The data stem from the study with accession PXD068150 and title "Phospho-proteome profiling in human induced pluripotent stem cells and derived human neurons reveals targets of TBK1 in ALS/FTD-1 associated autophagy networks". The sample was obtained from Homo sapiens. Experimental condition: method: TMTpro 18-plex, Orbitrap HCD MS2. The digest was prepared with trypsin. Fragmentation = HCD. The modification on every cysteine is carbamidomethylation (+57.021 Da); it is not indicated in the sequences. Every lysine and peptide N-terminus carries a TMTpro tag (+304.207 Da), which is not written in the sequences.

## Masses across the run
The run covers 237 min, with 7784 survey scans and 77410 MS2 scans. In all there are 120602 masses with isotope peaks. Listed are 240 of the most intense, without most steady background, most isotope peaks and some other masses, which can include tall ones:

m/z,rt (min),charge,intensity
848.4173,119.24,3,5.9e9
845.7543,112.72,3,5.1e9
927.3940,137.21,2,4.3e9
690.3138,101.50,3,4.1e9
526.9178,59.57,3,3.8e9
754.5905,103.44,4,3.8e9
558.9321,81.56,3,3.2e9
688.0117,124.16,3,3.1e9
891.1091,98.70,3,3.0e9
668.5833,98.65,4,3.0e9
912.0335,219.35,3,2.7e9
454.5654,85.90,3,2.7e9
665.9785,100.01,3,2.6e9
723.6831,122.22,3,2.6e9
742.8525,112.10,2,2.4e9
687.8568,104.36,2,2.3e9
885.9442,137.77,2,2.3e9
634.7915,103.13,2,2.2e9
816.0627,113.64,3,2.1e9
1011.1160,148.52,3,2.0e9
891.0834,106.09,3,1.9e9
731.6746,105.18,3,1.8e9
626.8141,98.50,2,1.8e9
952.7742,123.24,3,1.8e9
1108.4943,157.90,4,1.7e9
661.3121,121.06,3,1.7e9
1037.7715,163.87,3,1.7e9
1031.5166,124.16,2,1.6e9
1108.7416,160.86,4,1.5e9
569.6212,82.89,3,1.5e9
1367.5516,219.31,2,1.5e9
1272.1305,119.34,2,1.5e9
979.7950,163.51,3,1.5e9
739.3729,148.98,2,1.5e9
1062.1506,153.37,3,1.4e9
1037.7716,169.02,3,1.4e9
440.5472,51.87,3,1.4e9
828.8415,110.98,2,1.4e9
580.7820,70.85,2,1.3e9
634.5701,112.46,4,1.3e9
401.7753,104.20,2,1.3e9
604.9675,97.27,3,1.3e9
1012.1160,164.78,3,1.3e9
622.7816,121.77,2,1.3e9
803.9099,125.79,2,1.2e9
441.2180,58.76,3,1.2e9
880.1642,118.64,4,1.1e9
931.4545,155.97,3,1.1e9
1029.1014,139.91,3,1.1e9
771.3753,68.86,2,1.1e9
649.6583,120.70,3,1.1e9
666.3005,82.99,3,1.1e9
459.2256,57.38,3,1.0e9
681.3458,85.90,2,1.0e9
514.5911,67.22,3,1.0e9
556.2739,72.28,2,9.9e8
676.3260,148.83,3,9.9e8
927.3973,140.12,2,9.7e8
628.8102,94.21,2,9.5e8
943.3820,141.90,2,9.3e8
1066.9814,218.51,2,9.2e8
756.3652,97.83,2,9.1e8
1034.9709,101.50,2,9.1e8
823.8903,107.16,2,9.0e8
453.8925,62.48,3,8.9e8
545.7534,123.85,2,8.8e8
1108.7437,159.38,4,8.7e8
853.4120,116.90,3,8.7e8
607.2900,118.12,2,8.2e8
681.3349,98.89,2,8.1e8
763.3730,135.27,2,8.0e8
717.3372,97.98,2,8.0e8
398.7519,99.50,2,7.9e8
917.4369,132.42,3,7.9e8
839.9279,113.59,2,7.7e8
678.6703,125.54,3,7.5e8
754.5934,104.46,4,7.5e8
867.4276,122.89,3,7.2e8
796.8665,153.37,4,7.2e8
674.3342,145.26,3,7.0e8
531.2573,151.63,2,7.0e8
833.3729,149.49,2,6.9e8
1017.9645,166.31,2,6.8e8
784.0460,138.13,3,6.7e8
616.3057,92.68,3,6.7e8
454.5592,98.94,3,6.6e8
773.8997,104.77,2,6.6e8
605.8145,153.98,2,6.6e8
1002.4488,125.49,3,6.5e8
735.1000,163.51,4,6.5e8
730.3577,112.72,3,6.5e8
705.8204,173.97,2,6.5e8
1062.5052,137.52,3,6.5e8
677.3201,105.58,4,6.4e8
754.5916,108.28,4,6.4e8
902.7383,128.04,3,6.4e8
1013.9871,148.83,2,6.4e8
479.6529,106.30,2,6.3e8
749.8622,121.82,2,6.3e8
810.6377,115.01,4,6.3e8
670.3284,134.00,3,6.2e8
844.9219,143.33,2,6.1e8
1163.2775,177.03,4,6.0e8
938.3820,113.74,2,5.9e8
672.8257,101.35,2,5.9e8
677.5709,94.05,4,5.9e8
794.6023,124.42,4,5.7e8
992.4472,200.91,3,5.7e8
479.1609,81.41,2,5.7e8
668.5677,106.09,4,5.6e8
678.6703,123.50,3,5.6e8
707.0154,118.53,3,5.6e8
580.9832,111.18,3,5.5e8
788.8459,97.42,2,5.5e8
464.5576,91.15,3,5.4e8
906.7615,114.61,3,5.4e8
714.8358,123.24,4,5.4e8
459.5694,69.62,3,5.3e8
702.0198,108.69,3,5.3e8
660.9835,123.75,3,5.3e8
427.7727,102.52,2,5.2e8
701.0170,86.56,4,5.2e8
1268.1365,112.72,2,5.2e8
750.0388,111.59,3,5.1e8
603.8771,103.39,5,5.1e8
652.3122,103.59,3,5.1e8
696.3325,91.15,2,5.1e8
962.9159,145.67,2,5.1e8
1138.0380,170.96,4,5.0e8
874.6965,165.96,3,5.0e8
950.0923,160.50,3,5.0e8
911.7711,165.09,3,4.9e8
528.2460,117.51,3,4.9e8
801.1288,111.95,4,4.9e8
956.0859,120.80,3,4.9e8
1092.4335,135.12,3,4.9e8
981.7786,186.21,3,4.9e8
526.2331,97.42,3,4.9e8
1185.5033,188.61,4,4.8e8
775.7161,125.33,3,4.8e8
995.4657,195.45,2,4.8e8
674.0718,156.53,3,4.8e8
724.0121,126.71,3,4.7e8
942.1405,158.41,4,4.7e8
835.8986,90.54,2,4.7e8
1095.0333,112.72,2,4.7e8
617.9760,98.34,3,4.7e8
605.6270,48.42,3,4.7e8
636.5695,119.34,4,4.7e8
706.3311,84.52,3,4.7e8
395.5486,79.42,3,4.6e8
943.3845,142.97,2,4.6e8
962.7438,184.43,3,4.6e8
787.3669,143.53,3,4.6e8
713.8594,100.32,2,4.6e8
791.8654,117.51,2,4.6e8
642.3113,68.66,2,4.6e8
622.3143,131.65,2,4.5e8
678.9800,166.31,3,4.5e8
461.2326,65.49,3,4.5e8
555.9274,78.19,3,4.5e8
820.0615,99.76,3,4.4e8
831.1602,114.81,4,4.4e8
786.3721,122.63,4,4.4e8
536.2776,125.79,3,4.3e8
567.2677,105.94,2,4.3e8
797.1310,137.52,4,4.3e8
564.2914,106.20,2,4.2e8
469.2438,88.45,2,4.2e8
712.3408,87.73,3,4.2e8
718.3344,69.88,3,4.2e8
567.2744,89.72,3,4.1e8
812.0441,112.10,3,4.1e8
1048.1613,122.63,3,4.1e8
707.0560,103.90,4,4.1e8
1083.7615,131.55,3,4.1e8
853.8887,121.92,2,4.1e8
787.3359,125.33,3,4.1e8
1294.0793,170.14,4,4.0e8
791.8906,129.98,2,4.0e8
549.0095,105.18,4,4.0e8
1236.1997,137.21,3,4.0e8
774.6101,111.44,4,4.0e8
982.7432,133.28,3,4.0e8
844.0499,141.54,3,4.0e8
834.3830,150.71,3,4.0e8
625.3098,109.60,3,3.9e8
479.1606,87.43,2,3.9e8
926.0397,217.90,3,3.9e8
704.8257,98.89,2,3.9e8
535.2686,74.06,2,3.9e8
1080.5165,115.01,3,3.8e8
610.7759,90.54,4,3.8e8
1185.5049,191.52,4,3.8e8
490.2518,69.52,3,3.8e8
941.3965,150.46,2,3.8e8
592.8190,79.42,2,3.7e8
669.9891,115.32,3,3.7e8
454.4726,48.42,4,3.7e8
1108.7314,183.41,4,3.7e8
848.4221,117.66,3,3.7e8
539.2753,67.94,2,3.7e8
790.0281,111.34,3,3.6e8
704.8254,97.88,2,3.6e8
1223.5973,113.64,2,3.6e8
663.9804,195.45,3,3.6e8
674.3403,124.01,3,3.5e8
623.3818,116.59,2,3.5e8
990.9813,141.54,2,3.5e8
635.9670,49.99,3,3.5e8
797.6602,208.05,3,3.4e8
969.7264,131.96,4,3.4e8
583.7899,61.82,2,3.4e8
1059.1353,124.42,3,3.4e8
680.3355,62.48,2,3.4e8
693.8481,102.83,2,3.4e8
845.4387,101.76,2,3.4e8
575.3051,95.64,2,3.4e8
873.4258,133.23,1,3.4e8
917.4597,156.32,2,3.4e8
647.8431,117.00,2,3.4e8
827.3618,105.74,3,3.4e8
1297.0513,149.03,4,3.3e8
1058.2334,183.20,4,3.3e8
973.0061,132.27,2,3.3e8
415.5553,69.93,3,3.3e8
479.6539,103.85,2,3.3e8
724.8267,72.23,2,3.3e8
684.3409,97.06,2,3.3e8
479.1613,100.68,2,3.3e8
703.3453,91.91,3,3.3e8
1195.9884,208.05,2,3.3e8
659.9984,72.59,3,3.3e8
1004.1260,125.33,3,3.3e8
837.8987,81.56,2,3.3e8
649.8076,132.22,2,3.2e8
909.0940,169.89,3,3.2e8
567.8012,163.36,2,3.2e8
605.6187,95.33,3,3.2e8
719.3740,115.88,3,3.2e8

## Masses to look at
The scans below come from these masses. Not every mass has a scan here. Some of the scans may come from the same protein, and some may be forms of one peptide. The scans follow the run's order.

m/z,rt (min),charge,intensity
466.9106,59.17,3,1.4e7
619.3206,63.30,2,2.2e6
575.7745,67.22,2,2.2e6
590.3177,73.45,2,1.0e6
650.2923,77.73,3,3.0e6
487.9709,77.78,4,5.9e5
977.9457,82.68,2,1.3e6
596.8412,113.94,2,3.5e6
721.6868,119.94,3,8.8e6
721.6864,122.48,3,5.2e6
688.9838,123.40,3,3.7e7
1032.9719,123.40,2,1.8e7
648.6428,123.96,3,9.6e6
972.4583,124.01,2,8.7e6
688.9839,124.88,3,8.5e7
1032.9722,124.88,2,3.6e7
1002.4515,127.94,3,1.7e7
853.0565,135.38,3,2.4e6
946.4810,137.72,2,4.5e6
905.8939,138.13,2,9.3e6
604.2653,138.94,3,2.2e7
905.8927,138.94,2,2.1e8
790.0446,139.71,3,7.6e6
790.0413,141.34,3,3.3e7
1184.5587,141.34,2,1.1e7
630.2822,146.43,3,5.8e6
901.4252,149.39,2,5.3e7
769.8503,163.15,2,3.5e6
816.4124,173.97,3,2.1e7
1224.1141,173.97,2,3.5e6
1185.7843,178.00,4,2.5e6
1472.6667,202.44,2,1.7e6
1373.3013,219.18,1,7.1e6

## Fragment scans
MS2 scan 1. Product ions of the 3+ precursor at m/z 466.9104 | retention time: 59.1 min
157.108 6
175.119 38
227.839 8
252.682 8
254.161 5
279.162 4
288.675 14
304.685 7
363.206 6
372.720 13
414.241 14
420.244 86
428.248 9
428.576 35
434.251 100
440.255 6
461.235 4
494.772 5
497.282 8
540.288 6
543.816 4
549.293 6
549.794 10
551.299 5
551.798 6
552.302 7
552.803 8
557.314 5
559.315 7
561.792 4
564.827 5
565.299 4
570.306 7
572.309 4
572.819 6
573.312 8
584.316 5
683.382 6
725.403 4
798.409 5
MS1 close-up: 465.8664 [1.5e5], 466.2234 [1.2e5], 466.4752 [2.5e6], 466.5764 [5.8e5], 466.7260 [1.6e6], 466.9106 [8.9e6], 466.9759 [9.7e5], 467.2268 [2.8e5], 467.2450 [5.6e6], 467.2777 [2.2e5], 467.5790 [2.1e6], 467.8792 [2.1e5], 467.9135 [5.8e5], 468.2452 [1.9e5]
Peak annotations: 175.119 (y1 +R); 557.314 (y4 +PER); 279.162 (y4 2+); 288.675 (b2 2+ +RD); 157.108 (y1-H2O); 540.288 (y4-NH3); 725.403 (y6-H3PO4); 363.206 (y6-H3PO4 2+); 559.315 (b2-NH3); 372.720 (b4-H3PO4 2+); 434.251 (prec-H3PO4 3+); 461.235 (prec-NH3 3+)
Potential peptides: {"RDVS[Phospho]PERR": 0.45}

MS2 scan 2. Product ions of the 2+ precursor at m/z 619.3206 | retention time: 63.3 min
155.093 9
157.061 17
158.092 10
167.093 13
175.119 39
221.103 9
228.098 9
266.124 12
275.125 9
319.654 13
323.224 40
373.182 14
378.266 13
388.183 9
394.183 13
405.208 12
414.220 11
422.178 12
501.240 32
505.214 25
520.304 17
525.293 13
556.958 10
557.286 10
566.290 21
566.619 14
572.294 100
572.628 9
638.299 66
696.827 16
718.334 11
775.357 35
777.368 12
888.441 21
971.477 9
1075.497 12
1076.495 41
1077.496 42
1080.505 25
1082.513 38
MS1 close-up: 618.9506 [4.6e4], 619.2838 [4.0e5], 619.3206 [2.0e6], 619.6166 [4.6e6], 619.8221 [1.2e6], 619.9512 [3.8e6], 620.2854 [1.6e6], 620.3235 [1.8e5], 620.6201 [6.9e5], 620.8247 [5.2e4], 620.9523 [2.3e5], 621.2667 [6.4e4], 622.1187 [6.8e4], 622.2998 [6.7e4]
Peak annotations: 175.119 (y1 +R); 405.208 (y3 +TE); 718.334 (y6 +PSE); 520.304 (b2 +SQ); 158.092 (y1-NH3); 388.183 (y3-NH3)
Potential peptides: {"SQPSETER": 0.90}

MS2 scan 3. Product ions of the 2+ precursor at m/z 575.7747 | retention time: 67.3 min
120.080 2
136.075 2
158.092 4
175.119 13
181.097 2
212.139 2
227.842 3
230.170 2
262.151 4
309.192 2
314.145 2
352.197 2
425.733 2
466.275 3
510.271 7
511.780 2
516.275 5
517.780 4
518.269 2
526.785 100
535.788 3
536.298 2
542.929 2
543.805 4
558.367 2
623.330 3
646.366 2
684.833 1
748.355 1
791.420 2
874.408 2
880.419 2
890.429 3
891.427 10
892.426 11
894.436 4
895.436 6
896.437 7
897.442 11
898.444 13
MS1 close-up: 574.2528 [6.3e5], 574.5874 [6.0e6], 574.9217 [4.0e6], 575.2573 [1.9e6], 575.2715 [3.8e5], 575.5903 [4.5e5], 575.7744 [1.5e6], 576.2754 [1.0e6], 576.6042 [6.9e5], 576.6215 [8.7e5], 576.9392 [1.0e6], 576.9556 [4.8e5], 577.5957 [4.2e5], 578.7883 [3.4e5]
Peak annotations: 175.119 (y1 +R); 262.151 (y2 +S); 536.298 (b3 +SGS); 623.330 (b4 +S); 158.092 (y1-NH3); 791.420 (b6-H3PO4); 526.785 (prec-H3PO4 2+)
Potential peptides: {"SGSSVS[Phospho]SR": 0.90, "SGSS[Phospho]VSSR": 0.05}
The fragments leave the site open.

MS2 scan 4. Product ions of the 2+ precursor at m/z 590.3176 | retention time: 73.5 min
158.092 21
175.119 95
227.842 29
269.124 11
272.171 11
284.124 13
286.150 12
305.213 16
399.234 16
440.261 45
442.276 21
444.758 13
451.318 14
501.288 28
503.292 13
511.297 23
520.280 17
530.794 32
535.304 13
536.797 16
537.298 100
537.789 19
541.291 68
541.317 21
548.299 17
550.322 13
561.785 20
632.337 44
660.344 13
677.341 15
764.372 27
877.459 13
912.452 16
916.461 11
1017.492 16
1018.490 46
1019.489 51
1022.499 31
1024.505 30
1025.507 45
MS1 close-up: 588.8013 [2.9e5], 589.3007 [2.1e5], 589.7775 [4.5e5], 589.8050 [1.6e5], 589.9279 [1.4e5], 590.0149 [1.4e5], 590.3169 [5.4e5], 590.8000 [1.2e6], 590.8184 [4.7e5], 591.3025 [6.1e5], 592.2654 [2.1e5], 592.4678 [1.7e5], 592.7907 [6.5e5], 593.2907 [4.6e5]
Peak annotations: 175.119 (y1 +R); 503.292 (y4 +SIQ); 632.337 (y5 +E); 548.299 (b2 +QD); 677.341 (b3 +E); 764.372 (b4 +S); 877.459 (b5 +I); 158.092 (y1-NH3); 286.150 (y2-NH3); 399.234 (y3-NH3); 305.213 (intact tag)
Potential peptides: {"QDESIQR": 0.99}

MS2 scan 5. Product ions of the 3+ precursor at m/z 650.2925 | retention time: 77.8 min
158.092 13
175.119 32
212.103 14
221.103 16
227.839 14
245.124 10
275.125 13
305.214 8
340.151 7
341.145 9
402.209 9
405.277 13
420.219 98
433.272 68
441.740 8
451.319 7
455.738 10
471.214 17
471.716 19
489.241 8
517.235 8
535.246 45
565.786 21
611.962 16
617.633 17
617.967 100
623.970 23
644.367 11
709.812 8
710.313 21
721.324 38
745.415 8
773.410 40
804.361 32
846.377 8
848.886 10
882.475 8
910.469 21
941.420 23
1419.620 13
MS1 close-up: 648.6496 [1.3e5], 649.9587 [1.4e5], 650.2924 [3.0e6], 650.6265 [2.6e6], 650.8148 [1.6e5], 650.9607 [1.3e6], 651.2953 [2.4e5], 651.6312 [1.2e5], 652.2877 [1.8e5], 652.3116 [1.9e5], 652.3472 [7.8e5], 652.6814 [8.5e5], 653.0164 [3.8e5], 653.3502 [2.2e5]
Peak annotations: 175.119 (y1 +R); 420.219 (y4 +GTS); 535.246 (y5 +N[Deamidated]); 721.324 (y6 +W); 433.272 (b1 +Q); 644.367 (b3 +PN); 773.410 (b4 +E); 910.469 (b5 +H); 455.738 (b5 2+); 158.092 (y1-NH3); 245.124 (y2-NH3); 402.209 (y4-H2O); 517.235 (y5-H2O); 804.361 (y7-H3PO4); 941.420 (y8-H3PO4); 471.214 (y8-H3PO4 2+); 709.812 (y12-H3PO4 2+); 565.786 (b7-H3PO4 2+); 405.277 (a1); 745.415 (a4); 882.475 (a5); 617.633 (prec-H3PO4 3+); 212.103 (int(PN)); 275.125 (int(HH)); 341.145 (int(PNE)); 305.214 (intact tag); 471.716 (y8-H3PO4 2+ M+1)
Potential peptides: {"QPNEHHT[Phospho]WN[Deamidated]GTSR": 0.90}

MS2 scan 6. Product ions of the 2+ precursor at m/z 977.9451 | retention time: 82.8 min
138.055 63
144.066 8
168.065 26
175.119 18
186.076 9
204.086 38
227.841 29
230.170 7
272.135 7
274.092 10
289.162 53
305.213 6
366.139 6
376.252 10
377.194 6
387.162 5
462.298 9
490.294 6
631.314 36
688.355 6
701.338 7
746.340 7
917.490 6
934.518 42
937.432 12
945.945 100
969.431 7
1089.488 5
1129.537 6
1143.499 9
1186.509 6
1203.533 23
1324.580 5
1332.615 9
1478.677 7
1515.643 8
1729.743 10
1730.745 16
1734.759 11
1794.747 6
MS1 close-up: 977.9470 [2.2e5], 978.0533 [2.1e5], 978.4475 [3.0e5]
Peak annotations: 175.119 (y1 +R); 289.162 (y2 +N); 631.314 (y5 +IND); 746.340 (y6 +D); 1089.488 (y10); 1203.533 (y11 +N); 376.252 (b1 +A); 490.294 (b2 +N); 1324.580 (b10); 272.135 (y2-NH3); 387.162 (y3-NH3); 1186.509 (y11-NH3); 1515.643 (y14-CH4SO); 688.355 (b4-CH4SO); 462.298 (a2); 945.945 (prec-CH4SO 2+); 969.431 (prec-NH3 2+); 305.213 (intact tag)
Potential peptides: {"ANM[Oxidation]DNGNATDINDNR": 0.99}

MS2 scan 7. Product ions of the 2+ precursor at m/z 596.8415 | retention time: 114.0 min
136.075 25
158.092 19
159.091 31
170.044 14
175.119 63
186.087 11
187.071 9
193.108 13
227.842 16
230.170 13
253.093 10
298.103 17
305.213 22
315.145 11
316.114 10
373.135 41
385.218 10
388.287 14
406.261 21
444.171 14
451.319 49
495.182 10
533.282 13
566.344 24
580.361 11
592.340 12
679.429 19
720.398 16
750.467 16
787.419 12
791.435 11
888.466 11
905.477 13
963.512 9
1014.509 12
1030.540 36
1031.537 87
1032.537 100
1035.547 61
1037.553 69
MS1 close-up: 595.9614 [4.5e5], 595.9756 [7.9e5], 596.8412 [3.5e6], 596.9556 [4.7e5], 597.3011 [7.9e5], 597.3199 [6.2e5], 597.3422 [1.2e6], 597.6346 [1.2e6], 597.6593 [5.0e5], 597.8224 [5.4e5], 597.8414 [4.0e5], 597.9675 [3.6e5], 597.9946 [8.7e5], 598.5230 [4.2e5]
Peak annotations: 175.119 (y1 +R); 787.419 (y6); 406.261 (b1 +T); 592.340 (b2 +W); 720.398 (b3 +Q); 791.435 (b4 +A); 905.477 (b5 +N); 158.092 (y1-NH3); 385.218 (y3-NH3); 159.091 (imm. W); 305.213 (intact tag)
Potential peptides: {"TWQANLR": 0.99}

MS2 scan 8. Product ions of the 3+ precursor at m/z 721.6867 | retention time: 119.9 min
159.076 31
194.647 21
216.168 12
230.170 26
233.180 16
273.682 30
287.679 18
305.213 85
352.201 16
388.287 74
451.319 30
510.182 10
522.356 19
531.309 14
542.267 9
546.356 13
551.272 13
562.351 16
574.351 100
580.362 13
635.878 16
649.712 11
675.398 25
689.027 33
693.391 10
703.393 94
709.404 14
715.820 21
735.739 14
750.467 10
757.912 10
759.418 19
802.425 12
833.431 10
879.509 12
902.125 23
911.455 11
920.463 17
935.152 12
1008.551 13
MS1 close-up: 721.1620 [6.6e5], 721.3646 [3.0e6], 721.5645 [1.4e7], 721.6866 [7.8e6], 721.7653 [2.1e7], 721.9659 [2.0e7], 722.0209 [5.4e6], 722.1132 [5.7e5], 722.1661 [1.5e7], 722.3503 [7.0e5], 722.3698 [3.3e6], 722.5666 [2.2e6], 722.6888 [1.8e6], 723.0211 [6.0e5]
Peak annotations: 451.319 (y1 +K); 522.356 (y2 +A); 750.467 (y4 +DL); 879.509 (y5 +E); 1008.551 (y6 +E); 833.431 (b6-H3PO4); 920.463 (b7-H3PO4); 715.820 (b11-H3PO4 2+); 689.027 (prec-H3PO4 3+); 305.213 (intact tag)
Potential peptides: {"SSDGS[Phospho]LSHEEDLAK": 0.35, "SS[Phospho]DGSLSHEEDLAK": 0.30, "S[Phospho]SDGSLSHEEDLAK": 0.30}
The fragments leave the site open.

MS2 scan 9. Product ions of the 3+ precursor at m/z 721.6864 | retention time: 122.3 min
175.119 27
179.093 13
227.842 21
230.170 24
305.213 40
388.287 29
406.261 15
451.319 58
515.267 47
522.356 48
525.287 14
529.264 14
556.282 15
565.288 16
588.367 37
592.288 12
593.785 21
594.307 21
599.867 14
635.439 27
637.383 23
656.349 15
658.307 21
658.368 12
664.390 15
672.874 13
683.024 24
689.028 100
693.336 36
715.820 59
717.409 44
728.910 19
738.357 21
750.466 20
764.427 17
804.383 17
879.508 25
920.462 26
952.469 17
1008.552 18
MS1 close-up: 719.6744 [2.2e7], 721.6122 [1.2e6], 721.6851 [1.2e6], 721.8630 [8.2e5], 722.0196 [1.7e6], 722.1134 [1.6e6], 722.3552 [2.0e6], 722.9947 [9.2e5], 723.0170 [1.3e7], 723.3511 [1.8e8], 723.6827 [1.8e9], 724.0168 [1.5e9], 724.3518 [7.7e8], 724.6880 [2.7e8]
Peak annotations: 451.319 (y1 +K); 522.356 (y2 +A); 635.439 (y3 +L); 750.466 (y4 +D); 879.508 (y5 +E); 1008.552 (y6 +E); 594.307 (b3 +SSD); 738.357 (b5 +GS); 920.462 (b7-H3PO4); 529.264 (b8-H3PO4 2+); 593.785 (b9-H3PO4 2+); 658.307 (b10-H3PO4 2+); 715.820 (b11-H3PO4 2+); 689.028 (prec-H3PO4 3+); 305.213 (intact tag)
Potential peptides: {"SSDGSLS[Phospho]HEEDLAK": 0.90, "SSDGS[Phospho]LSHEEDLAK": 0.05}
The fragments leave the site open.

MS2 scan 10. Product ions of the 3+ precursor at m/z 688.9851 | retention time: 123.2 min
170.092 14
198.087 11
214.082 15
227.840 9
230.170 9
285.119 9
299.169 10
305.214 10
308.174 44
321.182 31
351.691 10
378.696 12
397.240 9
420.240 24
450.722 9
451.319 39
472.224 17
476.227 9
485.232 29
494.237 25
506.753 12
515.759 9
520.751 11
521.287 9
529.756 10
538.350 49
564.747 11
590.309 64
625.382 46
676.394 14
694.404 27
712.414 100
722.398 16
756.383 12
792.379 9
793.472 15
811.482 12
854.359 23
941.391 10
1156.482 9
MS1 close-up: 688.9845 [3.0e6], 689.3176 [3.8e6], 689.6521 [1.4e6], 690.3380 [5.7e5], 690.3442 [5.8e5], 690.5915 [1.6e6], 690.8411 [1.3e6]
Peak annotations: 451.319 (y1 +K); 538.350 (y2 +S); 625.382 (y3 +S); 712.414 (y4 +S); 811.482 (y5 +V); 420.240 (b1 +D); 521.287 (b2 +T); 694.404 (y4-H2O); 793.472 (y5-H2O); 397.240 (y5-H2O 2+); 590.309 (b3-H3PO4); 854.359 (b5-H3PO4); 941.391 (b6-H3PO4); 1156.482 (b9-H3PO4); 305.214 (intact tag)
Potential peptides: {"DTS[Phospho]PS[Phospho]SGSAVSSSK": 0.60, "DTS[Phospho]PSS[Phospho]GSAVSSSK": 0.15, "DTS[Phospho]PSSGS[Phospho]AVSSSK": 0.15}
The fragments leave the site open.

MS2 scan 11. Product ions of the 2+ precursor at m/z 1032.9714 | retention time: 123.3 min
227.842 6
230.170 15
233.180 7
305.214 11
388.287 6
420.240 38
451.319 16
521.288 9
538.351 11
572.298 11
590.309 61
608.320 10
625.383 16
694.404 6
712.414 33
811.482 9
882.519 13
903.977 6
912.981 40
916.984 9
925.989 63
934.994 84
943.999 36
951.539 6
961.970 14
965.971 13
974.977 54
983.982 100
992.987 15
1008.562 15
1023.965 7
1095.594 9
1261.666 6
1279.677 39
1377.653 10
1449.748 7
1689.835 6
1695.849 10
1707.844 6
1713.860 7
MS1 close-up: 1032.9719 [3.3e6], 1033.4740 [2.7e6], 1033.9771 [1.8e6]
Peak annotations: 451.319 (y1 +K); 538.351 (y2 +S); 625.383 (y3 +S); 712.414 (y4 +S); 811.482 (y5 +V); 882.519 (y6 +A); 1377.653 (y11); 420.240 (b1 +D); 521.288 (b2 +T); 694.404 (y4-H2O); 951.539 (y7-H3PO4); 1008.562 (y8-H3PO4); 1095.594 (y9-H3PO4); 1279.677 (y11-H3PO4); 590.309 (b3-H3PO4); 983.982 (prec-H3PO4 2+); 1023.965 (prec-H2O 2+); 305.214 (intact tag)
Potential peptides: {"DTS[Phospho]PSSGS[Phospho]AVSSSK": 0.90, "DTSPS[Phospho]SGS[Phospho]AVSSSK": 0.05}
The fragments leave the site open.

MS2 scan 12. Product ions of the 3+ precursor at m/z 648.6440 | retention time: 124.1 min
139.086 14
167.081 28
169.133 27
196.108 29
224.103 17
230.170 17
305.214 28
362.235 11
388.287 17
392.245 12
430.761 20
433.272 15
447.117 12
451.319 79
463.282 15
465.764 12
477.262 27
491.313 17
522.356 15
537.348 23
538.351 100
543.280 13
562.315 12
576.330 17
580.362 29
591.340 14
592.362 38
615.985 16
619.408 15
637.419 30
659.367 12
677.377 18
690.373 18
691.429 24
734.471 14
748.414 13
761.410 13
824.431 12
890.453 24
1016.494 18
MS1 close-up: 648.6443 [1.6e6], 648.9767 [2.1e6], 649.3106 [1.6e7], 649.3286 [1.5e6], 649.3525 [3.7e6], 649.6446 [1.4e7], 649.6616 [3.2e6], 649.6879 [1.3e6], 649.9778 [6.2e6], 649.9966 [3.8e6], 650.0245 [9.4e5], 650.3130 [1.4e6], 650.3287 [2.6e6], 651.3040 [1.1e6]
Peak annotations: 451.319 (y1 +K); 580.362 (y2 +E); 824.431 (y4 +DE); 392.245 (b1 +S); 491.313 (b2 +V); 592.362 (b3 +T); 691.429 (b4 +V); 615.985 (prec-H3PO4 3+); 305.214 (intact tag)
Potential peptides: {"SVTVDS[Phospho]M[Oxidation]DEEK": 0.99}

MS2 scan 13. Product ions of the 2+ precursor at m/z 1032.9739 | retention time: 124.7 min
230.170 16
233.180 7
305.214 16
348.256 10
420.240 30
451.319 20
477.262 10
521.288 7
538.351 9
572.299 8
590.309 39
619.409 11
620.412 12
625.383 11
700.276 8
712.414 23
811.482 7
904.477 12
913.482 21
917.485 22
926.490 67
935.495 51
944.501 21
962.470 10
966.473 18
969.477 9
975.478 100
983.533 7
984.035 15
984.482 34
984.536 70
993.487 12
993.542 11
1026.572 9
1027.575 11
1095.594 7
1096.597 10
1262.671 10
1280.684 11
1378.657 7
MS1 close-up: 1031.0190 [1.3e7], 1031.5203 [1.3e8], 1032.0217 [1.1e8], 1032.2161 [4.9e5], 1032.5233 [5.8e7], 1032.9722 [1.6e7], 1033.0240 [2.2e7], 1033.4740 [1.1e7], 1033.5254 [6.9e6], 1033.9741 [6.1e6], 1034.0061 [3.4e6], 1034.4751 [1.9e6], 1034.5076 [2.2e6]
Same precursor as scan 11. A modification may sit on another residue here, which would move the fragments between the two sites. The peaks in common include scan 11's b1, b2, y1, y2, y3, y4 and y5.
Peak annotations: 451.319 (y1 +K); 538.351 (y2 +S); 625.383 (y3 +S); 712.414 (y4 +S); 811.482 (y5 +V); 1026.572 (y8 +GSA); 420.240 (b1 +D); 521.288 (b2 +T); 1095.594 (y9-H3PO4); 590.309 (b3-H3PO4); 305.214 (intact tag); 1027.575 (y8 M+1)
Potential peptides: {"DTS[Phospho]PSS[Phospho]GSAVSSSK": 0.70, "DTS[Phospho]PS[Phospho]SGSAVSSSK": 0.15, "DTSPS[Phospho]S[Phospho]GSAVSSSK": 0.05}
The fragments leave the site open.

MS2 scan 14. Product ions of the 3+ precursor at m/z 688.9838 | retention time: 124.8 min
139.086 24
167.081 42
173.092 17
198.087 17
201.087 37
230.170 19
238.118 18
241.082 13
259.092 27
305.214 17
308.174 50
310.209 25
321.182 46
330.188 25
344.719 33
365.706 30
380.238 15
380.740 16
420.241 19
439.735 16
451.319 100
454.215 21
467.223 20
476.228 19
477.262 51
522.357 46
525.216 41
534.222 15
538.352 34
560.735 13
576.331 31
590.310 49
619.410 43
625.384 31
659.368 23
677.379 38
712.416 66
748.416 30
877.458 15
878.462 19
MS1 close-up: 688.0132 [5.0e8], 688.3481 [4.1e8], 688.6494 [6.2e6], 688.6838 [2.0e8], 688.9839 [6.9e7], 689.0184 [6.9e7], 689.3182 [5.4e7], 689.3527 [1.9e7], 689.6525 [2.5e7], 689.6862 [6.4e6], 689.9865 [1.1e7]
Peak annotations: 451.319 (y1 +K); 538.352 (y2 +S); 625.384 (y3 +S); 712.416 (y4 +S); 420.241 (b1 +D); 590.310 (b3-H3PO4); 305.214 (intact tag)
Potential peptides: {"DTS[Phospho]PSSGS[Phospho]AVSSSK": 0.25, "DTS[Phospho]PSS[Phospho]GSAVSSSK": 0.25, "DTS[Phospho]PS[Phospho]SGSAVSSSK": 0.25}
The fragments leave the site open.

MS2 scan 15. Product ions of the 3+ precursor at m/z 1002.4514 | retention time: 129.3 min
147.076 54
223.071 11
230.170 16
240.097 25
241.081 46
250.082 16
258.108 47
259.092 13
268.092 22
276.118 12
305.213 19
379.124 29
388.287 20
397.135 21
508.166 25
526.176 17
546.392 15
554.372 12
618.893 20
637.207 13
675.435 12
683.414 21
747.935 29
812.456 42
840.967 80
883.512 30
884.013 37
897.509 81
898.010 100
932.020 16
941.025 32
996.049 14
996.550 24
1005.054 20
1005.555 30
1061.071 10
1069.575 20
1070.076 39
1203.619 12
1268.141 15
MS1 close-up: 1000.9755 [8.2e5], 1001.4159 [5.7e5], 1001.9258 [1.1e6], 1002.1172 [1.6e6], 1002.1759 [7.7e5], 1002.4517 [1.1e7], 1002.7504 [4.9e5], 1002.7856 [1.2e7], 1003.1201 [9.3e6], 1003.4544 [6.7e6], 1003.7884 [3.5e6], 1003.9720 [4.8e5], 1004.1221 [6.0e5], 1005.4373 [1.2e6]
Peak annotations: no assignments
Potential peptides: unassigned

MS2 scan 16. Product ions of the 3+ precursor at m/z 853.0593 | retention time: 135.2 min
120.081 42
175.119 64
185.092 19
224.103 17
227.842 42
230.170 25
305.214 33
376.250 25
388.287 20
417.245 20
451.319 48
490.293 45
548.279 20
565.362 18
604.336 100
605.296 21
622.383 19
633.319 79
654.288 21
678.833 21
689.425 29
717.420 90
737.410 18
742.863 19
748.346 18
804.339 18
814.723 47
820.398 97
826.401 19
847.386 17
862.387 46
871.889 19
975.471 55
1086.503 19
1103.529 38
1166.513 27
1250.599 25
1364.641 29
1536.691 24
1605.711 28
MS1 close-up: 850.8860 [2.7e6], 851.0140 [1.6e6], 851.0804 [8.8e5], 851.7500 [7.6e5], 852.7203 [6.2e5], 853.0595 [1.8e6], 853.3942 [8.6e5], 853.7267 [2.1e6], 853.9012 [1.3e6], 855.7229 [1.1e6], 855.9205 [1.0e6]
Peak annotations: 175.119 (y1 +R); 417.245 (y3 +IE); 633.319 (y5 +SE); 748.346 (y6 +D); 862.387 (y7 +N); 975.471 (y8 +L); 1103.529 (y9 +Q); 1250.599 (y10 +F); 1364.641 (y11 +N); 1536.691 (y13 +GD); 376.250 (b1 +A); 490.293 (b2 +N); 604.336 (b3 +N); 717.420 (b4 +L); 654.288 (b9 2+); 1086.503 (y9-NH3); 1605.711 (y14-H3PO4); 871.889 (y15-H3PO4 2+); 548.279 (b8-H3PO4 2+); 605.296 (b9-H3PO4 2+); 678.833 (b10-H3PO4 2+); 742.863 (b11-H3PO4 2+); 689.425 (a4); 820.398 (prec-H3PO4 3+); 847.386 (prec-NH3 3+); 120.081 (imm. F); 305.214 (intact tag)
Potential peptides: {"ANNLHS[Phospho]GDNFQLNDSEIER": 0.99}

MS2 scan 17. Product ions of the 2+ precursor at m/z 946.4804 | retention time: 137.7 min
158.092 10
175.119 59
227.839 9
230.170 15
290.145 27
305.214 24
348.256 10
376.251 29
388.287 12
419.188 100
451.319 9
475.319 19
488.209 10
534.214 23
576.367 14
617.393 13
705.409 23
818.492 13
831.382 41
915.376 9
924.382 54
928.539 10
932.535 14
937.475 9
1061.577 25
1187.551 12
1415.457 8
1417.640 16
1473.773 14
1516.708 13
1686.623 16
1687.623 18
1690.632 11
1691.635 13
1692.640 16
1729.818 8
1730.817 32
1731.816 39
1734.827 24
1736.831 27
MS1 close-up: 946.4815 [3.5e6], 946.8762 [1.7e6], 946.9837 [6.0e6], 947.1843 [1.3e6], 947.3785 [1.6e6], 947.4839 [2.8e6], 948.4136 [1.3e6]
Peak annotations: 175.119 (y1 +R); 290.145 (y2 +D); 419.188 (y3 +E); 534.214 (y4 +N[Deamidated]); 831.382 (y7 +PLS); 1187.551 (y10 +LNE); 1417.640 (y12 +TE); 1516.708 (y13 +V); 376.251 (b1 +A); 475.319 (b2 +V); 576.367 (b3 +T); 705.409 (b4 +E); 818.492 (b5 +L); 932.535 (b6 +N); 1061.577 (b7 +E); 1473.773 (b11); 158.092 (y1-NH3); 348.256 (a1); 937.475 (prec-H2O 2+); 305.214 (intact tag)
Potential peptides: {"AVTELNEPLSN[Deamidated]EDR": 0.99}

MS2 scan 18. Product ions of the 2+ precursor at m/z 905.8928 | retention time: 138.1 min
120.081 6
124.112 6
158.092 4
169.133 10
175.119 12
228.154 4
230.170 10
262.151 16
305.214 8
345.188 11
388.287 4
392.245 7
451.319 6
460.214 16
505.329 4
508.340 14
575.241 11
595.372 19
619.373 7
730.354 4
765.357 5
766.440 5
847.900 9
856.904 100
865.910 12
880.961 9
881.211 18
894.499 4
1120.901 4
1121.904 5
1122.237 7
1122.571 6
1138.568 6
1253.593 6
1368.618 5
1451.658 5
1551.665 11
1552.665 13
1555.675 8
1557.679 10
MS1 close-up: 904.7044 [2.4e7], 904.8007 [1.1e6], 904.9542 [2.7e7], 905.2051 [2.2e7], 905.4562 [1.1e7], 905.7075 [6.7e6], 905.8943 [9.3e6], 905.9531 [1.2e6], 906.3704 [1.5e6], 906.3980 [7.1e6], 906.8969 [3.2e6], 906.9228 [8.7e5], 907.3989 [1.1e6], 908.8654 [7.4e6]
Peak annotations: 175.119 (y1 +R); 262.151 (y2 +S); 392.245 (b1 +S); 505.329 (b2 +L); 619.373 (b3 +N); 766.440 (b4 +F); 894.499 (b5 +Q); 1138.568 (b7 +ED); 1253.593 (b8 +D); 1368.618 (b9 +D); 158.092 (y1-NH3); 345.188 (y3-H3PO4); 460.214 (y4-H3PO4); 575.241 (y5-H3PO4); 1451.658 (b10-H3PO4); 856.904 (prec-H3PO4 2+); 120.081 (imm. F); 305.214 (intact tag)
Potential peptides: {"SLNFQEDDDT[Phospho]SR": 0.95, "SLNFQEDDDTS[Phospho]R": 0.05}
The fragments leave the site open.

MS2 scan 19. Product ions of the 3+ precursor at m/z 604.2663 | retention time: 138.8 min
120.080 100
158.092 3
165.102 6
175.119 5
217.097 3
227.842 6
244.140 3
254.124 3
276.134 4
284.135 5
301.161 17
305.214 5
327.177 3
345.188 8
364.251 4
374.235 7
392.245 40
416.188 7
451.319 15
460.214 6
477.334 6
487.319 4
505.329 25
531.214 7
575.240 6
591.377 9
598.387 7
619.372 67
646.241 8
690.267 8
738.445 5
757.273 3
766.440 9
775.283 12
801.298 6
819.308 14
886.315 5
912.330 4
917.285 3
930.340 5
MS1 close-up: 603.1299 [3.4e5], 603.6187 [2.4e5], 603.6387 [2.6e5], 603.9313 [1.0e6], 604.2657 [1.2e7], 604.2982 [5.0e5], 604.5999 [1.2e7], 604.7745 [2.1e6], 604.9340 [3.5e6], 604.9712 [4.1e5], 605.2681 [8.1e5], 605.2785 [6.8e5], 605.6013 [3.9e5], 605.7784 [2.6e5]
The same neutral mass as scan 18, at another charge. A modification may sit on another residue here, which would move the fragments between the two sites. The peaks in common include scan 18's b1, b2, b3, b4 and y1.
Peak annotations: 175.119 (y1 +R); 917.285 (y7); 392.245 (b1 +S); 505.329 (b2 +L); 619.372 (b3 +N); 766.440 (b4 +F); 158.092 (y1-NH3); 244.140 (y2-H3PO4); 345.188 (y3-H3PO4); 460.214 (y4-H3PO4); 575.240 (y5-H3PO4); 690.267 (y6-H3PO4); 819.308 (y7-H3PO4); 487.319 (b2-H2O); 364.251 (a1); 477.334 (a2); 591.377 (a3); 738.445 (a4); 276.134 (int(FQ)); 120.080 (imm. F); 305.214 (intact tag)
Potential peptides: {"SLNFQEDDDTS[Phospho]R": 0.85, "SLNFQEDDDT[Phospho]SR": 0.10}
The fragments leave the site open.

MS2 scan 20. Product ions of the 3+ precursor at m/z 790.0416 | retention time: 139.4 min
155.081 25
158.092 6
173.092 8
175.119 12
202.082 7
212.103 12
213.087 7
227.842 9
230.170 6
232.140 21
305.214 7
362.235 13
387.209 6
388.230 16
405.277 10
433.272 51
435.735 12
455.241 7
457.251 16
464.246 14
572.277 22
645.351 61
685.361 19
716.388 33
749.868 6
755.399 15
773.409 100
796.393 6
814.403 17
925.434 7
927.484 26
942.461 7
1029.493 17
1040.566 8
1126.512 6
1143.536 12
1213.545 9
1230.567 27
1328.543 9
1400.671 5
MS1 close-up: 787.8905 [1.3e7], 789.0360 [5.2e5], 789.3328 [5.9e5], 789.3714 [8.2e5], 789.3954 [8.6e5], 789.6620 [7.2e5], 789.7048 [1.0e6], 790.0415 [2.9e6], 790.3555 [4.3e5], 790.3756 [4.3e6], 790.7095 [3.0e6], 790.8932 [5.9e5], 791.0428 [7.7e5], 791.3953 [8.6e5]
Peak annotations: 175.119 (y1 +R); 232.140 (y2 +G); 388.230 (y4 +GV); 1328.543 (y12); 362.235 (b1 +G); 433.272 (b2 +A); 645.351 (b4 +PD); 716.388 (b5 +A); 773.409 (b6 +G); 927.484 (b8 +PG); 1040.566 (b9 +L); 158.092 (y1-NH3); 457.251 (y5-H3PO4); 572.277 (y6-H3PO4); 685.361 (y7-H3PO4); 814.403 (y8-H3PO4); 942.461 (y9-H3PO4); 1029.493 (y10-H3PO4); 1143.536 (y11-H3PO4); 1230.567 (y12-H3PO4); 1400.671 (y14-H3PO4); 755.399 (b6-H2O); 405.277 (a2); 155.081 (int(GP)); 202.082 (int(SN)); 212.103 (int(GPG)); 213.087 (int(PD)); 305.214 (intact tag)
Potential peptides: {"GAPDAGPGLSNSQELDS[Phospho]GVGR": 0.99}

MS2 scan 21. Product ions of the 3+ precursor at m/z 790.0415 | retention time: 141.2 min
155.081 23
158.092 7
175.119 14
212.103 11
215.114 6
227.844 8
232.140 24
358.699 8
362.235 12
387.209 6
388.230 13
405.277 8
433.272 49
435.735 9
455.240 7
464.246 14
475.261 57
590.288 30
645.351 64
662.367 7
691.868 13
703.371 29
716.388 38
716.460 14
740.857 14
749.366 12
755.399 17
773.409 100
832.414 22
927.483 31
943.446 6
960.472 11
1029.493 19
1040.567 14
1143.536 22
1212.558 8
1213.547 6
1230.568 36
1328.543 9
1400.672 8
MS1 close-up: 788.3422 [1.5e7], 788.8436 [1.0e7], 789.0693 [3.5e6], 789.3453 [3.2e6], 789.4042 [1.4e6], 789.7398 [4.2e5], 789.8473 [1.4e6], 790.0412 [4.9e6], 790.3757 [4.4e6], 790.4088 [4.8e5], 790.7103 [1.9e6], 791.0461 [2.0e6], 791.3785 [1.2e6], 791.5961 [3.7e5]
Same precursor as scan 20, but 2 min later. A modification may sit on another residue here, which would move the fragments between the two sites. Shared peaks include scan 20's b5, b6, b8, b9, y1, y2, y4 and y12.
Peak annotations: 175.119 (y1 +R); 232.140 (y2 +G); 388.230 (y4 +GV); 475.261 (y5 +S); 590.288 (y6 +D); 703.371 (y7 +L); 832.414 (y8 +E); 960.472 (y9 +Q); 1328.543 (y12 +SNS[Phospho]); 362.235 (b1 +G); 433.272 (b2 +A); 645.351 (b4 +PD); 716.388 (b5 +A); 773.409 (b6 +G); 927.483 (b8 +PG); 1040.567 (b9 +L); 158.092 (y1-NH3); 215.114 (y2-NH3); 943.446 (y9-NH3); 1029.493 (y10-H3PO4); 1143.536 (y11-H3PO4); 1230.568 (y12-H3PO4); 1400.672 (y14-H3PO4); 749.366 (y15-H3PO4 2+); 755.399 (b6-H2O); 405.277 (a2); 155.081 (int(GP)); 212.103 (int(GPG))
Potential peptides: {"GAPDAGPGLSNS[Phospho]QELDSGVGR": 0.99}

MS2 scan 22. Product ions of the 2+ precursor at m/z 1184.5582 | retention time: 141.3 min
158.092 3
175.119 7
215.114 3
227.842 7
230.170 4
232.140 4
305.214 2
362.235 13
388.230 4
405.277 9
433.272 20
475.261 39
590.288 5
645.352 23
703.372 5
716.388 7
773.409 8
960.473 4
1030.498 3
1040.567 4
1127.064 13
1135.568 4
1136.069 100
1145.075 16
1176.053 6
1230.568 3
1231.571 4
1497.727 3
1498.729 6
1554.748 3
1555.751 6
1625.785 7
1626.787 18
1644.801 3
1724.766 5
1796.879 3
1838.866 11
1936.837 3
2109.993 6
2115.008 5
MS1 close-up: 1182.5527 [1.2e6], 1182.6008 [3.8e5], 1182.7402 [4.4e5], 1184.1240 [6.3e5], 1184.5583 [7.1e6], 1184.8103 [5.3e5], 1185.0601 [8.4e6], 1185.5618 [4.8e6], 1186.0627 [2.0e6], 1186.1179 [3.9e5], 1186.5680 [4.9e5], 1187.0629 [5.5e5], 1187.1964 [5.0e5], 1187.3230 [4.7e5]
Same neutral mass as scan 21, in a different charge state and at about the same time. Shared peaks include scan 21's b9, y1, y2, y4, y5, y6, y7 and y9.
Peak annotations: 175.119 (y1 +R); 232.140 (y2 +G); 388.230 (y4 +GV); 475.261 (y5 +S); 590.288 (y6 +D); 703.372 (y7 +L); 960.473 (y9 +QE); 362.235 (b1 +G); 433.272 (b2 +A); 645.352 (b4 +PD); 716.388 (b5 +A); 773.409 (b6 +G); 1040.567 (b9 +PGL); 158.092 (y1-NH3); 215.114 (y2-NH3); 1230.568 (y12-H3PO4); 1497.727 (y15-H3PO4); 1554.748 (y16-H3PO4); 1625.785 (y17-H3PO4); 405.277 (a2); 1135.568 (prec-H3PO4 2+); 1176.053 (prec-NH3 2+); 305.214 (intact tag); 1231.571 (y12-H3PO4 M+1); 1555.751 (y16-H3PO4 M+1)
Potential peptides: {"GAPDAGPGLSNS[Phospho]QELDSGVGR": 0.60, "GAPDAGPGLS[Phospho]NSQELDSGVGR": 0.40}
The fragments leave the site open.

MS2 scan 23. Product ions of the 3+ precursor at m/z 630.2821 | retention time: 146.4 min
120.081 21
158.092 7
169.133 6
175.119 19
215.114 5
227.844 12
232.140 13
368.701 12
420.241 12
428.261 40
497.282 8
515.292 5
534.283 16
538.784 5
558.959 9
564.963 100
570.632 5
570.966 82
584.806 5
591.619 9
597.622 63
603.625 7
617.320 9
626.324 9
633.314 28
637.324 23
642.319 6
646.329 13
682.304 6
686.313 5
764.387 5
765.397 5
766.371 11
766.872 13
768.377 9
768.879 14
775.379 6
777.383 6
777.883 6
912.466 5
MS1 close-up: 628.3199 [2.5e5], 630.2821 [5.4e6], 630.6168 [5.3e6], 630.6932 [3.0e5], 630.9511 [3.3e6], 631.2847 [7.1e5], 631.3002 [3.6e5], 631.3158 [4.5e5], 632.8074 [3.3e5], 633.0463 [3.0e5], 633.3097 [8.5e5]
Peak annotations: 175.119 (y1 +R); 232.140 (y2 +G); 428.261 (y4 +PV); 420.241 (b1 +D); 534.283 (b2 +N); 158.092 (y1-NH3); 215.114 (y2-NH3); 497.282 (y5-H3PO4); 626.324 (y6-H3PO4); 538.784 (y9-H3PO4 2+); 686.313 (y11-H3PO4 2+); 617.320 (b3-H3PO4); 764.387 (b4-H3PO4); 682.304 (b8-H3PO4 2+); 597.622 (prec-H3PO4 3+); 120.081 (imm. F)
Potential peptides: {"DNT[Phospho]FFRES[Phospho]PVGR": 0.99}

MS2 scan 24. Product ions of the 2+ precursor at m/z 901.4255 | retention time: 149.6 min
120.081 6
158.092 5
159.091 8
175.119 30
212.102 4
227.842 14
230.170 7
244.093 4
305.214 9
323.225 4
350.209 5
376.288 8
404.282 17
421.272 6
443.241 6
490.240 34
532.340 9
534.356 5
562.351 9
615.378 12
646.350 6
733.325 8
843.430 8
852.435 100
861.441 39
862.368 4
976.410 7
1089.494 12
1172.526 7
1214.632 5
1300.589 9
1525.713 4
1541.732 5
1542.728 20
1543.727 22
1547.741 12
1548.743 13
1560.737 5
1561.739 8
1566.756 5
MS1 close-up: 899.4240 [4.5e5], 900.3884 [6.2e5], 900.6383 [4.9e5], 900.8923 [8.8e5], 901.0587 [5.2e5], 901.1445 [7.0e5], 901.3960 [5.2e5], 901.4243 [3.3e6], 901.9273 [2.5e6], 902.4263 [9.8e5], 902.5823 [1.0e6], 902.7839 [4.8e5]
Peak annotations: 175.119 (y1 +R); 490.240 (y3 +WE); 733.325 (y5 +QD); 862.368 (y6 +E); 976.410 (y7 +N); 1089.494 (y8 +L); 404.282 (b1 +V); 532.340 (b2 +Q); 158.092 (y1-NH3); 1172.526 (y9-H3PO4); 1300.589 (y10-H3PO4); 615.378 (b3-H3PO4); 1214.632 (b8-H3PO4); 376.288 (a1); 852.435 (prec-H3PO4 2+); 244.093 (int(NE)); 159.091 (imm. W); 305.214 (intact tag)
Potential peptides: {"VQT[Phospho]LNEQDWER": 0.99}

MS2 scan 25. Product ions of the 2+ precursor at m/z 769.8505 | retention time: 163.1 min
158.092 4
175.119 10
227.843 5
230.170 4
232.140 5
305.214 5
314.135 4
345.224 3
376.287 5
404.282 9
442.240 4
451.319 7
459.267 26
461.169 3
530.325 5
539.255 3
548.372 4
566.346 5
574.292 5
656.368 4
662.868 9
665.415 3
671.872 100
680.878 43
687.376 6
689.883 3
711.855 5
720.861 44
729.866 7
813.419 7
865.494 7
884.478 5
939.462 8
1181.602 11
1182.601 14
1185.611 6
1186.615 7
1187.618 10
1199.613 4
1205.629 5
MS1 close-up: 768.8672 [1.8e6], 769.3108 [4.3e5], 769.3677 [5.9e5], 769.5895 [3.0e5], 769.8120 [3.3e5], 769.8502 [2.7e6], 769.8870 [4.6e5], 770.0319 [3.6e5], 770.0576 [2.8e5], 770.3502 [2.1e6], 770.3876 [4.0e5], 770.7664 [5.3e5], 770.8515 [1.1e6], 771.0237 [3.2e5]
Peak annotations: 175.119 (y1 +R); 232.140 (y2 +G); 345.224 (y3 +L); 459.267 (y4 +N); 574.292 (y5 +D); 687.376 (y6 +L); 404.282 (b1 +V); 158.092 (y1-NH3); 442.240 (y4-NH3); 813.419 (y8-H3PO4); 530.325 (b3-H3PO4); 376.287 (a1); 720.861 (prec-H3PO4 2+); 305.214 (intact tag)
Potential peptides: {"VGS[Phospho]GS[Phospho]LDNLGR": 0.99}

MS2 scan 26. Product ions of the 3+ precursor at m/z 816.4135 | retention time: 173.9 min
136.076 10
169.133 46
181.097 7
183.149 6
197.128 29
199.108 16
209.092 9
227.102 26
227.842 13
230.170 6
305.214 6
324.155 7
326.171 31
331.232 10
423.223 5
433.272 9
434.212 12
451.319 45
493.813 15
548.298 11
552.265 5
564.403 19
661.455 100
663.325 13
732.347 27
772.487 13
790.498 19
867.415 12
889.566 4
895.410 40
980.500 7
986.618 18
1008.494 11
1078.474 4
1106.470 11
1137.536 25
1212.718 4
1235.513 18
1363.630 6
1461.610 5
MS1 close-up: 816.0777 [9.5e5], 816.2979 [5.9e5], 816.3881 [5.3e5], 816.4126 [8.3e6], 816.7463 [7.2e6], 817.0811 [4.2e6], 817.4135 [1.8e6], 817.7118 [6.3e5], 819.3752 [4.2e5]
Peak annotations: 451.319 (y1 +K); 564.403 (y2 +L); 661.455 (y3 +P); 331.232 (y3 2+); 790.498 (y4 +E); 889.566 (y5 +V); 986.618 (y6 +P); 493.813 (y6 2+); 1212.718 (y8 +PE); 433.272 (b1 +Q); 548.298 (b2 +D); 663.325 (b3 +D); 1106.470 (b6 +S[Phospho]YI); 1235.513 (b7 +E); 1461.610 (b9 +PE); 772.487 (y4-H2O); 732.347 (b4-H3PO4); 895.410 (b5-H3PO4); 1008.494 (b6-H3PO4); 1137.536 (b7-H3PO4); 1363.630 (b9-H3PO4); 1078.474 (a6); 169.133 (int(PV-CO)); 197.128 (int(PV)); 199.108 (int(EP-CO)); 209.092 (int(EP-H2O)); 227.102 (int(EP)); 324.155 (int(PEP)); 326.171 (int(EPV)); 423.223 (int(PEPV)); 552.265 (int(PEPVE)); 136.076 (imm. Y); 305.214 (intact tag)
Potential peptides: {"QDDS[Phospho]YIEPEPVEPLK": 0.99}

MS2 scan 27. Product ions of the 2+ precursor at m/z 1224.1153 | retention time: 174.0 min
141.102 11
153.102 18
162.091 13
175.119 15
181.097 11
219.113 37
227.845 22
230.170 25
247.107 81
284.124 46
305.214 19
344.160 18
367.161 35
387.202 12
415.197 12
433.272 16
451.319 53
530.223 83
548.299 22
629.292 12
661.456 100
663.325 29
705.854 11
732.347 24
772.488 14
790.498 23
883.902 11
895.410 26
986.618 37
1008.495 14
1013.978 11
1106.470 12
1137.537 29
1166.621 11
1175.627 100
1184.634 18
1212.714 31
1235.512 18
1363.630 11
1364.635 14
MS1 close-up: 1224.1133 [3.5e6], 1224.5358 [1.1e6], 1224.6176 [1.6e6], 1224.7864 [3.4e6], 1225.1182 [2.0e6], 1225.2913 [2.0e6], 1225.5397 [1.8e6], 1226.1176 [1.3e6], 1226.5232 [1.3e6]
The same neutral mass as scan 26, at another charge and at about the same time. Shared peaks include that scan's b3, b6, b7, y1, y3, y4, y6 and y8.
Peak annotations: 451.319 (y1 +K); 661.456 (y3 +PL); 790.498 (y4 +E); 986.618 (y6 +PV); 1212.714 (y8 +PE); 433.272 (b1 +Q); 548.299 (b2 +D); 663.325 (b3 +D); 1106.470 (b6 +S[Phospho]YI); 1235.512 (b7 +E); 772.488 (y4-H2O); 732.347 (b4-H3PO4); 895.410 (b5-H3PO4); 1008.495 (b6-H3PO4); 1137.537 (b7-H3PO4); 1363.630 (b9-H3PO4); 305.214 (intact tag); 1364.635 (b9-H3PO4 M+1)
Potential peptides: {"QDDS[Phospho]YIEPEPVEPLK": 0.99}

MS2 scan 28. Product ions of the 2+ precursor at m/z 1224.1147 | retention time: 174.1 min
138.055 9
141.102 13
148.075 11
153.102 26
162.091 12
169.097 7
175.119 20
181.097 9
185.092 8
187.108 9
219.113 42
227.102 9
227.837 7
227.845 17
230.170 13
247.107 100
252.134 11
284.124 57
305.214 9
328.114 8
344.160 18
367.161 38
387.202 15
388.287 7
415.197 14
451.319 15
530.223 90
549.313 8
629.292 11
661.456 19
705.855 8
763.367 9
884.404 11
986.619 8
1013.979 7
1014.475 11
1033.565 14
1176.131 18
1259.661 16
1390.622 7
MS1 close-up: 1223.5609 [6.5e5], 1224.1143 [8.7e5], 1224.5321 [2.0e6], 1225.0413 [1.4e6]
Peak annotations: 451.319 (y1 +K); 661.456 (y3 +PL); 986.619 (y6 +PVE); 305.214 (intact tag)
Potential peptides: {"QDDSY[Phospho]IEPEPVEPLK": 0.30, "QDDS[Phospho]YIEPEPVEPLK": 0.25, "QWKYDGEMLNRY[Phospho]R": 0.15}

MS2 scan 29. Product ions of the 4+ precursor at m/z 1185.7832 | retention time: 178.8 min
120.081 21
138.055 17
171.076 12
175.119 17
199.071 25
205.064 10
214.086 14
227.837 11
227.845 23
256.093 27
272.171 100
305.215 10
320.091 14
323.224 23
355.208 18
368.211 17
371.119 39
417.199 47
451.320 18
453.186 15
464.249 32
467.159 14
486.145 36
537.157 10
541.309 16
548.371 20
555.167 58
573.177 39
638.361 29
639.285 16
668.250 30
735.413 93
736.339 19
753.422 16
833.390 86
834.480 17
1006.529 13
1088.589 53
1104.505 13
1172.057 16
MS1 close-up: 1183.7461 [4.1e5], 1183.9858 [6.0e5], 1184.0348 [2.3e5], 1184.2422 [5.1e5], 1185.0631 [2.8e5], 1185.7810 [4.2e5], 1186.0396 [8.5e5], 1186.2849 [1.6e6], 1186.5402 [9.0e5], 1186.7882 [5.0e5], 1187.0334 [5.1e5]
Peak annotations: no assignments
Potential peptides: no peptide assigned

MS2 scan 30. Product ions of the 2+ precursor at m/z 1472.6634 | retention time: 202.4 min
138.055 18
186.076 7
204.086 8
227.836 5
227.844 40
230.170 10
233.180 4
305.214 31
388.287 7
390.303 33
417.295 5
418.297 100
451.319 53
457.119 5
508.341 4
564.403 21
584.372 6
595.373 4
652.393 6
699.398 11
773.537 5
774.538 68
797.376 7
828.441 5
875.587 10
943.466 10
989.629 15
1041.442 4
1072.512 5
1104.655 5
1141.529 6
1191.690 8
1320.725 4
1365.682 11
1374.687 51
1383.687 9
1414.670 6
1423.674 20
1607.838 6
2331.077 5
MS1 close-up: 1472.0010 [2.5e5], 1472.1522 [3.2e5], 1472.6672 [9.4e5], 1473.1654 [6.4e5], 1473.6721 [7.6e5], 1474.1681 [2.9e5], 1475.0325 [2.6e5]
Peak annotations: 451.319 (y1 +K); 564.403 (y2 +L); 774.538 (y4 +PL); 875.587 (y5 +T); 989.629 (y6 +N); 1104.655 (y7 +D); 1191.690 (y8 +S); 1320.725 (y9 +E); 1607.838 (y12 +GTE); 418.297 (b1 +L); 797.376 (b4 +PS[Phospho]D); 1041.442 (b6 +ED); 584.372 (b3-H3PO4); 699.398 (b4-H3PO4); 828.441 (b5-H3PO4); 943.466 (b6-H3PO4); 1072.512 (b7-H3PO4); 390.303 (a1); 1423.674 (prec-H3PO4 2+); 305.214 (intact tag)
Potential peptides: {"LPS[Phospho]DEDES[Phospho]GTEESDNTPLLK": 0.95}

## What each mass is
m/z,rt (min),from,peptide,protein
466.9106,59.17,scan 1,RDVS[Phospho]PERR (only a guess),"MAGI1, if the peptide is right"
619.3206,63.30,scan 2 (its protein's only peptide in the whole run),SQPSETER,ITGA3 (rests on one peptide)
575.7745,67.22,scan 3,SGSSVS[Phospho]SR (site uncertain),PPHLN1
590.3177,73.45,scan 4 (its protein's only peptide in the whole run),QDESIQR,ZER1 (rests on one peptide)
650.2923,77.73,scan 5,QPNEHHT[Phospho]WN[Deamidated]GTSR,MAGI1
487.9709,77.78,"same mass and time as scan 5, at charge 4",QPNEHHT[Phospho]WN[Deamidated]GTSR,MAGI1
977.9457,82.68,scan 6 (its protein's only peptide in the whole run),ANM[Oxidation]DNGNATDINDNR,KIF5A (rests on one peptide)
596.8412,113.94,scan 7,TWQANLR,EIF4E
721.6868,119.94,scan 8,SSDGS[Phospho]LSHEEDLAK (site uncertain),PPFIA1
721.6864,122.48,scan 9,SSDGSLS[Phospho]HEEDLAK (site uncertain),PPFIA1
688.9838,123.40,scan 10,DTS[Phospho]PS[Phospho]SGSAVSSSK (site uncertain),PPHLN1
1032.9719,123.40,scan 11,DTS[Phospho]PSSGS[Phospho]AVSSSK (site uncertain),PPHLN1
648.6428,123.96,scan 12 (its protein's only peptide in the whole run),SVTVDS[Phospho]M[Oxidation]DEEK,GTF2E2 (rests on one peptide)
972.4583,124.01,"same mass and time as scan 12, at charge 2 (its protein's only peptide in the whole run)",SVTVDS[Phospho]M[Oxidation]DEEK,GTF2E2 (rests on one peptide)
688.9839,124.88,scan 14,DTS[Phospho]PSSGS[Phospho]AVSSSK (only a guess),"PPHLN1, if the peptide is right"
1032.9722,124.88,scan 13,DTS[Phospho]PSS[Phospho]GSAVSSSK (site uncertain),PPHLN1
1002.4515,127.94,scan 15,unknown,-
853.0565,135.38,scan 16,ANNLHS[Phospho]GDNFQLNDSEIER,OSBPL8
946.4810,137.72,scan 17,AVTELNEPLSN[Deamidated]EDR,YWHAH
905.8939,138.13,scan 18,SLNFQEDDDT[Phospho]SR (site uncertain),PHAX
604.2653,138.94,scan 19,SLNFQEDDDTS[Phospho]R (site uncertain),PHAX
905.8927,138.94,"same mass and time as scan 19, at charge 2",SLNFQEDDDTS[Phospho]R (site uncertain),PHAX
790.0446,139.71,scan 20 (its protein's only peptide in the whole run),GAPDAGPGLSNSQELDS[Phospho]GVGR,PDZD4 (rests on one peptide)
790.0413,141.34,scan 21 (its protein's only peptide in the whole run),GAPDAGPGLSNS[Phospho]QELDSGVGR,PDZD4 (rests on one peptide)
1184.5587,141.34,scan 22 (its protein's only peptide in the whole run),GAPDAGPGLSNS[Phospho]QELDSGVGR (site uncertain),PDZD4 (rests on one peptide)
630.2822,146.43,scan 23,DNT[Phospho]FFRES[Phospho]PVGR,PPHLN1
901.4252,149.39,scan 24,VQT[Phospho]LNEQDWER,PPFIA1
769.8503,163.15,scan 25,VGS[Phospho]GS[Phospho]LDNLGR,PPFIA1
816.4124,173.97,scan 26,QDDS[Phospho]YIEPEPVEPLK,OSBPL8
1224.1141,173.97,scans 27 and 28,QDDS[Phospho]YIEPEPVEPLK,OSBPL8
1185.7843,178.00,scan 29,unknown,-
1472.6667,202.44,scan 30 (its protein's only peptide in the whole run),LPS[Phospho]DEDES[Phospho]GTEESDNTPLLK,KIDINS220 (rests on one peptide)
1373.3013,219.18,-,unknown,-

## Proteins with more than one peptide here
- Scans 3, 10, 11, 13 and 23: 3 peptides of Periphilin-1 (PPHLN1, Q8NEY8). These scans cover residues 126-137, 145-152 and 203-216 of its 458 residues. Scan 14 may belong here too.
- Scans 8, 9, 24 and 25: 3 peptides of Liprin-alpha-1 (PPFIA1, Q13136). These scans cover residues 238-251, 570-580 and 664-674 of its 1202 residues.
- Scans 16, 26 and 27: 2 peptides of Oxysterol-binding protein-related protein 8 (OSBPL8, Q9BZF1). These scans cover residues 300-318 and 361-375 of its 889 residues. Scan 28 may belong here too.